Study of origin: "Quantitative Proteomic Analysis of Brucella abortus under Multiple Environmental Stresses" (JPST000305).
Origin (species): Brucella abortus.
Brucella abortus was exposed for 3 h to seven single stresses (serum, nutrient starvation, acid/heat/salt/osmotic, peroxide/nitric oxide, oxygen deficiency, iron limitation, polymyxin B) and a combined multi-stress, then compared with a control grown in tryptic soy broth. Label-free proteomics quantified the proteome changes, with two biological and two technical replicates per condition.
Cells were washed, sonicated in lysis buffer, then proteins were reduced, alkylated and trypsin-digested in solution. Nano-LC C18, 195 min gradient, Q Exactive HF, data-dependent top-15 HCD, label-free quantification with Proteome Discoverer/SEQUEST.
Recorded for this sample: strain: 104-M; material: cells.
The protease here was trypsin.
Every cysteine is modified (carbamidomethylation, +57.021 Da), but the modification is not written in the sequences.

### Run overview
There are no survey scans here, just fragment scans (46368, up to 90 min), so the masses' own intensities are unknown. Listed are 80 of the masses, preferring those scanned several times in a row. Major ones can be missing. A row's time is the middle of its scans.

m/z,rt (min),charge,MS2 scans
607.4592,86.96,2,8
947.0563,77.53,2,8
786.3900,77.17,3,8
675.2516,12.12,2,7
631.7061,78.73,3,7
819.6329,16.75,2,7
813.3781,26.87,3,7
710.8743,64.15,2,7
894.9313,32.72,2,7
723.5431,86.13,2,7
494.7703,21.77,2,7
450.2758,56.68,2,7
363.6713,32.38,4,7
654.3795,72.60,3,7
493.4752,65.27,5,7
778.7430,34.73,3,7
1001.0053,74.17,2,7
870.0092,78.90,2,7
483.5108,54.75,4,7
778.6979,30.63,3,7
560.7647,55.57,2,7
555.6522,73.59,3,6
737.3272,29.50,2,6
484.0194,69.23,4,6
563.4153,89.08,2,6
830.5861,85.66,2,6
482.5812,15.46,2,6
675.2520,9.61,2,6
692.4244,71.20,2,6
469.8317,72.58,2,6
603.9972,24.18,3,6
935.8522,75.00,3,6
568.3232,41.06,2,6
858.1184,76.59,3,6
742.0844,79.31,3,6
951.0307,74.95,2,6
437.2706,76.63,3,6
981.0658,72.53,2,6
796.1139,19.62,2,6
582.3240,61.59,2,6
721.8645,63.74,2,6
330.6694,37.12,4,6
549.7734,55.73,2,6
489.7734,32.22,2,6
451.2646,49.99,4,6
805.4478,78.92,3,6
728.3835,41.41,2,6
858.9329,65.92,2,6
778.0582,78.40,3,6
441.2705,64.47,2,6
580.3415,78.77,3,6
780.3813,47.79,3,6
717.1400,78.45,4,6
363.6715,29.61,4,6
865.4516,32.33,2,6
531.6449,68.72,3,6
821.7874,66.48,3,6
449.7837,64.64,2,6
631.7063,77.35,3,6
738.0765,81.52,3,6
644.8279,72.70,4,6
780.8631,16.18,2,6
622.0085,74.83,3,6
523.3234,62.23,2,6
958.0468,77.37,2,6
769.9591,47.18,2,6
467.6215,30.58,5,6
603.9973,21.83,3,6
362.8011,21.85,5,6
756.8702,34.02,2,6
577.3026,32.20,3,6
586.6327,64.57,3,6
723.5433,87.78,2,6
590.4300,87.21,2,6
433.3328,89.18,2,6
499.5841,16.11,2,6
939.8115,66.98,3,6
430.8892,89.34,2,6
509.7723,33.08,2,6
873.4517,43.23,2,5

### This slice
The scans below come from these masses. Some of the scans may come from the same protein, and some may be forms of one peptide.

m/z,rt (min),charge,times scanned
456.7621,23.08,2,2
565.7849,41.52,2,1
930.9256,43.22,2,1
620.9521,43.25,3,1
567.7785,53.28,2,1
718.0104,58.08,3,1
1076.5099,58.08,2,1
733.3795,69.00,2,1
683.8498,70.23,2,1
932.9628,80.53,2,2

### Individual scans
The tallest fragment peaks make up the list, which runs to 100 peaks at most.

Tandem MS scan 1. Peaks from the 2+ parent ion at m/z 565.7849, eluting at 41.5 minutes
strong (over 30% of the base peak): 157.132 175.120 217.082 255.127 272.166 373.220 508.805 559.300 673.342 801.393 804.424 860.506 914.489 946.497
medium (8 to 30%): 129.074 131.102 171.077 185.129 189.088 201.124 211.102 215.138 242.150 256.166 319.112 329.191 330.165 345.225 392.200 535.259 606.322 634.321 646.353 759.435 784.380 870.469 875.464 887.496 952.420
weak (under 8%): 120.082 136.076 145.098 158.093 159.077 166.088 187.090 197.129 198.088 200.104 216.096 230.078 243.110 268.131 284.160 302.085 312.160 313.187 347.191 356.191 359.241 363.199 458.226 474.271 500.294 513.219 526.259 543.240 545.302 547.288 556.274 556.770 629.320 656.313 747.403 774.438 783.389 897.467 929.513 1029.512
Fragment assignments: y1 (175.120); y3 (373.220); y4 (559.300); y5 (673.342); y7 (914.489); y8 (1029.512); b2 (217.082); b3 (330.165); b4 (458.226); y1-NH3 (158.093); y3-NH3 (356.191); y5-NH3 (656.313); y6-H2O (783.389); y6-NH3 (784.380); y6-H2O 2+ (392.200); y7-NH3 (897.467); b3-H2O (312.160); a2 (189.088)
Matches: {"TDLQNWTPR": 0.99}
Protein: Acetyltransferase, GNAT family (BruAb2_0091, Q579Z2)

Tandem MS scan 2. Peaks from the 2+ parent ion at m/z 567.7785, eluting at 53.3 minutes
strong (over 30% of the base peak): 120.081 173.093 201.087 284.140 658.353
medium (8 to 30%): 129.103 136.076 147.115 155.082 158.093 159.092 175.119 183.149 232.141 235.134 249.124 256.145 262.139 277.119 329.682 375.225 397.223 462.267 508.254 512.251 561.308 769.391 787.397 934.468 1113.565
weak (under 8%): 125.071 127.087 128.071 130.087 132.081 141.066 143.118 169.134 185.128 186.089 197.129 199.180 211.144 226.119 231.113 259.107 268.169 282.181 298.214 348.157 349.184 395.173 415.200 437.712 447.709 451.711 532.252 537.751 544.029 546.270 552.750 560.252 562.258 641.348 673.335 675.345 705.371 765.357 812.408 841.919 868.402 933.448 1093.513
Fragment assignments: y1 (147.115); y2 (262.139); y3 (375.225); y4 (561.308); y5 (658.353); y5 2+ (329.682); y6 (787.397); y7 (934.468); y8 2+ (532.252); b2 (201.087); b3 (348.157); y1-H2O (129.103); y1-NH3 (130.087); y6-H2O (769.391); a2 (173.093); internal-EF-CO (249.124); internal-PW-CO (256.145); internal-EF-H2O (259.107); internal-EF (277.119); internal-PW (284.140); internal-PWL (397.223); internal-WLD (415.200); internal-PWLD (512.251); internal-FEPW (560.252); imm(F) (120.081); imm(W) (159.092)
Matches: {"AEFEPWLDK": 0.99}
Protein: Acetyltransferase, GNAT family (BruAb2_0091, Q579Z2)

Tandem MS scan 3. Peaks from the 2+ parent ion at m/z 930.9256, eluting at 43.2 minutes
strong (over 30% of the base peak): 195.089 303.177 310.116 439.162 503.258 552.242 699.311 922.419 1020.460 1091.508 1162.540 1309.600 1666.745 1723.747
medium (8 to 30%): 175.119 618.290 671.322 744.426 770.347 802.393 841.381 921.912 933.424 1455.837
Fragment assignments: y1 (175.119); y2 (303.177); y4 (503.258); y5 (618.290); y8 (933.424); y9 (1020.460); y10 (1091.508); y11 (1162.540); y12 (1309.600); y15 (1666.745); y16 (1723.747); b2 (195.089); b3 (310.116); b4 (439.162); b5 (552.242); b6 (699.311); b7 (770.347); b8 (841.381); precursor-H2O 2+ (921.912); precursor-NH3 2+ (922.419)
Matches: {"HGDELFAASSVEDAEQR": 0.99}
Protein: Acetyltransferase, GNAT family (BruAb2_0091, Q579Z2)

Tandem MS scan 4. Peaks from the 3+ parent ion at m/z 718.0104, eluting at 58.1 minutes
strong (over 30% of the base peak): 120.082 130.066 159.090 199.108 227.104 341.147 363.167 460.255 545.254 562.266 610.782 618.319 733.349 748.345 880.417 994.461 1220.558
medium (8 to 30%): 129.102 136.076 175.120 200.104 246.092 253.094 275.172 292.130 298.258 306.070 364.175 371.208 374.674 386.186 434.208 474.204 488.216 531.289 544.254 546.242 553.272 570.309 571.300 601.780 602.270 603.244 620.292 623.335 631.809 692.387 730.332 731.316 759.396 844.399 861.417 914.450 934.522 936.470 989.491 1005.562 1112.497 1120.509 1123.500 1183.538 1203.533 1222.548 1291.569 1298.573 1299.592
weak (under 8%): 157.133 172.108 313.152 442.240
Fragment assignments: y2 (275.172); y4 (460.255); y5 (531.289); y6 (618.319); y7 (733.349); y8 (880.417); y9 (994.461); y10 (1123.500); y11 (1220.558); y11 2+ (610.782); b2 (200.104); b3 (363.167); b5 (562.266); b6 (748.345); y1-H2O (129.102); y4-H2O (442.240); y11-NH3 (1203.533); y11-H2O 2+ (601.780); y11-NH3 2+ (602.270); b4-NH3 (474.204); b5-H2O (544.254); b6-H2O (730.332); b6-NH3 (731.316); b7-NH3 (844.399); b8-H2O (914.450); a2 (172.108); internal-PE-CO (199.108); internal-PE (227.104); internal-YQ (292.130); internal-PEN (341.147); internal-AWL (371.208); internal-QAW (386.186); internal-AYQA (434.208); internal-PENF (488.216); internal-PENFD (603.244); imm(F) (120.082); imm(Y) (136.076); imm(W) (159.090)
Matches: {"QAYQAWLAPENFDSAGQQK": 0.99}
Protein: Acetyltransferase, GNAT family (BruAb2_0091, Q579Z2)

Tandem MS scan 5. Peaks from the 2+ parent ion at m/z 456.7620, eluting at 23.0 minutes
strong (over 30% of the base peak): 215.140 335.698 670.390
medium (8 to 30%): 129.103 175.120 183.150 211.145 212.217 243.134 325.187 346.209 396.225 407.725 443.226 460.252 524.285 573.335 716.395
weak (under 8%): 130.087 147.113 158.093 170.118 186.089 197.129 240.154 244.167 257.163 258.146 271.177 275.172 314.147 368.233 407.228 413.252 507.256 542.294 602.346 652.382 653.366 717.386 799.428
Fragment assignments: y1 (147.113); y2 (275.172); y3 (346.209); y4 (460.252); y5 (573.335); y6 (670.390); y6 2+ (335.698); y7 (799.428); b2 (243.134); y1-H2O (129.103); y1-NH3 (130.087); y2-H2O (257.163); y2-NH3 (258.146); y4-NH3 (443.226); y6-NH3 (653.366); a2 (215.140); internal-NA-CO (158.093); internal-PL-CO (183.150); internal-NA (186.089); internal-PL (211.145); internal-NAQ (314.147); internal-PLN (325.187); internal-PLNA (396.225); internal-PLNAQ (524.285)
Matches: {"LEPLNAQK": 0.99}
Protein: Acetyltransferase, GNAT family (BruAb2_0091, Q579Z2)

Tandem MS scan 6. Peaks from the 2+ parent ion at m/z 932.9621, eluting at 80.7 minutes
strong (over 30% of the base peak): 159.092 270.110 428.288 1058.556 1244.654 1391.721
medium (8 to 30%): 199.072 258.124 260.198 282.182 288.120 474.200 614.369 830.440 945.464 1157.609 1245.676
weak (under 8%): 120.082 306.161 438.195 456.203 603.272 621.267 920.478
Fragment assignments: y2 (260.198); y4 (428.288); y5 (614.369); y7 (830.440); y8 (945.464); y9 (1058.556); y10 (1157.609); y11 (1244.654); y12 (1391.721); b3 (288.120); b4 (474.200); b5 (621.267); b2-H2O (199.072); b3-H2O (270.110); internal-AW (258.124); internal-PAL (282.182); imm(F) (120.082); imm(W) (159.092)
Matches: {"DTAWFSVLDSEWPALK": 0.99}
Protein: Acetyltransferase, GNAT family (BruAb2_0091, Q579Z2)

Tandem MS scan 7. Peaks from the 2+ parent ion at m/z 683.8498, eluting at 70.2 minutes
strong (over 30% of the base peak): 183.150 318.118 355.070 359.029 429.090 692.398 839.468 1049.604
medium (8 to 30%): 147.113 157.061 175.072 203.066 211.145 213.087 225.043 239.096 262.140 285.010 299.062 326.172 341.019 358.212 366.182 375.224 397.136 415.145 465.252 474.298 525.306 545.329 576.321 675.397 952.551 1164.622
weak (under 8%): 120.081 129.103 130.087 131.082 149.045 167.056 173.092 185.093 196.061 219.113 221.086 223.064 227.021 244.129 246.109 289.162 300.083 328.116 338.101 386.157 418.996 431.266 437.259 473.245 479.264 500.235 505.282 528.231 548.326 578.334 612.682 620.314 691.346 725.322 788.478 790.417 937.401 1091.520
Fragment assignments: y1 (147.113); y2 (262.140); y3 (375.224); y4 (474.298); y5 (545.329); y6 (692.398); y7 (839.468); y8 (952.551); y9 (1049.604); y9 2+ (525.306); y10 (1164.622); b2 (203.066); b4 (415.145); b5 (528.231); y1-H2O (129.103); y1-NH3 (130.087); y2-H2O (244.129); b3-H2O (300.083); b4-H2O (397.136); a2 (175.072); a5 (500.235); internal-DPL (326.172); internal-DDP (328.116); internal-PLF (358.212); internal-FFA (366.182); internal-FAVI (431.266); internal-FFAV (465.252); internal-LFFA (479.264); internal-PLFF (505.282); internal-PLFFA (576.321); imm(F) (120.081)
Matches: {"SDDPLFFAVIDK": 0.99}
Protein: Acetyltransferase, GNAT family (BruAb2_0091, Q579Z2)

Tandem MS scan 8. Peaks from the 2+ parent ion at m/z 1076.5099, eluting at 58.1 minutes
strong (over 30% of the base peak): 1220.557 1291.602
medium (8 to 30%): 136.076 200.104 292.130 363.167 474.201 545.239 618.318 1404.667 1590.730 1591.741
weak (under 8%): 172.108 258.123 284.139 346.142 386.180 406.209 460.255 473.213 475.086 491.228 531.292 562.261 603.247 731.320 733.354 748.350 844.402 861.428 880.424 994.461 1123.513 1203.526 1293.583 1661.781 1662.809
Same neutral mass as scan 4, in a different charge state and at about the same time. Recurring here: that scan's y4, y5, y6, y7, y8, y9, y10 and y11.
Fragment assignments: y4 (460.255); y5 (531.292); y6 (618.318); y7 (733.354); y8 (880.424); y9 (994.461); y10 (1123.513); y11 (1220.557); y12 (1291.602); y13 (1404.667); y14 (1590.730); y15 (1661.781); b2 (200.104); b3 (363.167); b4 (491.228); b5 (562.261); b6 (748.350); b7 (861.428); y11-NH3 (1203.526); b3-NH3 (346.142); b4-H2O (473.213); b4-NH3 (474.201); b5-NH3 (545.239); b6-NH3 (731.320); b7-NH3 (844.402); a2 (172.108); internal-AW (258.123); internal-YQ (292.130); internal-PENFD (603.247); imm(Y) (136.076); y14 iso1 (1591.741)
Matches: {"QAYQAWLAPENFDSAGQQK": 0.99}
Protein: Acetyltransferase, GNAT family (BruAb2_0091, Q579Z2)

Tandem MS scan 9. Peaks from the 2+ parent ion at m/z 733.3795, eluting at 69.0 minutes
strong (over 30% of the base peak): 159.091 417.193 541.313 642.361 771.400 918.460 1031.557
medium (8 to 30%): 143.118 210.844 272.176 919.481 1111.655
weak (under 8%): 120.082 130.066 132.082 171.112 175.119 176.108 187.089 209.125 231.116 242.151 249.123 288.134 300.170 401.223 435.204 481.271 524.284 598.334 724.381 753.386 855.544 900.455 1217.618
Fragment assignments: y1 (175.119); y5 (541.313); y6 (642.361); y7 (771.400); y8 (918.460); y9 (1031.557); y10 (1217.618); b2 (249.123); b3 (435.204); y5-NH3 (524.284); y7-H2O (753.386); y8-H2O (900.455); b2-H2O (231.116); b3-H2O (417.193); precursor-H2O 2+ (724.381); internal-WL-CO (272.176); internal-TW (288.134); internal-WL (300.170); imm(F) (120.082); imm(W) (159.091)
Matches: {"FTWLFETPPATR": 0.99}
Protein: Acetyltransferase, GNAT family (BruAb2_0091, Q579Z2)

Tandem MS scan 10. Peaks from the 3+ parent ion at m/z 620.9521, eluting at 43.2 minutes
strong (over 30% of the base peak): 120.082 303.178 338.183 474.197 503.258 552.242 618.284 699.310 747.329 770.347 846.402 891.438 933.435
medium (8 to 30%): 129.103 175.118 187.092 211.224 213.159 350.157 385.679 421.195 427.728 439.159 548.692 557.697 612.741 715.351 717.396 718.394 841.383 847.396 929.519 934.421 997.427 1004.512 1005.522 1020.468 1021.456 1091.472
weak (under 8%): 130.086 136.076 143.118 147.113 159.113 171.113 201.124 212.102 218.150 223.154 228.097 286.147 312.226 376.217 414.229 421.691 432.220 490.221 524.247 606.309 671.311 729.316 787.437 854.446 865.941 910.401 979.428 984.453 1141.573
Same neutral mass as scan 3, in a different charge state and at about the same time. The peaks in common include scan 3's b7, b8, y1, y2, y4, y5, y8 and y9.
Fragment assignments: y1 (175.118); y2 (303.178); y3 (432.220); y4 (503.258); y5 (618.284); y6 (747.329); y7 (846.402); y8 (933.435); y9 (1020.468); b4 (439.159); b5 (552.242); b6 (699.310); b6 2+ (350.157); b7 (770.347); b7 2+ (385.679); b8 (841.383); b8 2+ (421.195); y2-NH3 (286.147); y6-H2O (729.316); b9-H2O (910.401); b10-H2O (997.427); a5 (524.247); a6 (671.311); imm(F) (120.082)
Matches: {"HGDELFAASSVEDAEQR": 0.99}
Protein: Acetyltransferase, GNAT family (BruAb2_0091, Q579Z2)
Probable second peptide in the scan: KGEGVFVHIGEVTEGTAK (3+, m/z 620.00): y1 (147.113); y2 (218.150); y4 (376.217); y6 (606.309); b7 (717.396); y9 (891.438)

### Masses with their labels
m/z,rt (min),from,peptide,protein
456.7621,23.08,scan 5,LEPLNAQK,"Acetyltransferase, GNAT family (Q579Z2)"
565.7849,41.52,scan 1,TDLQNWTPR,"Acetyltransferase, GNAT family (Q579Z2)"
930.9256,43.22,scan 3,HGDELFAASSVEDAEQR,"Acetyltransferase, GNAT family (Q579Z2)"
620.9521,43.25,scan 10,HGDELFAASSVEDAEQR,"Acetyltransferase, GNAT family (Q579Z2)"
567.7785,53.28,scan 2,AEFEPWLDK,"Acetyltransferase, GNAT family (Q579Z2)"
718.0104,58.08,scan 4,QAYQAWLAPENFDSAGQQK,"Acetyltransferase, GNAT family (Q579Z2)"
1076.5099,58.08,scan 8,QAYQAWLAPENFDSAGQQK,"Acetyltransferase, GNAT family (Q579Z2)"
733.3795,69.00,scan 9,FTWLFETPPATR,"Acetyltransferase, GNAT family (Q579Z2)"
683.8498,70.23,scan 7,SDDPLFFAVIDK,"Acetyltransferase, GNAT family (Q579Z2)"
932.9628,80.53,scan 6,DTAWFSVLDSEWPALK,"Acetyltransferase, GNAT family (Q579Z2)"

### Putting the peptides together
- Scans 1, 2, 3, 4, 5, 6, 7, 8, 9 and 10: 8 peptides of Acetyltransferase, GNAT family (BruAb2_0091, Q579Z2). These scans cover residues 2-10, 25-70, 74-85 and 181-215 of its 225 residues.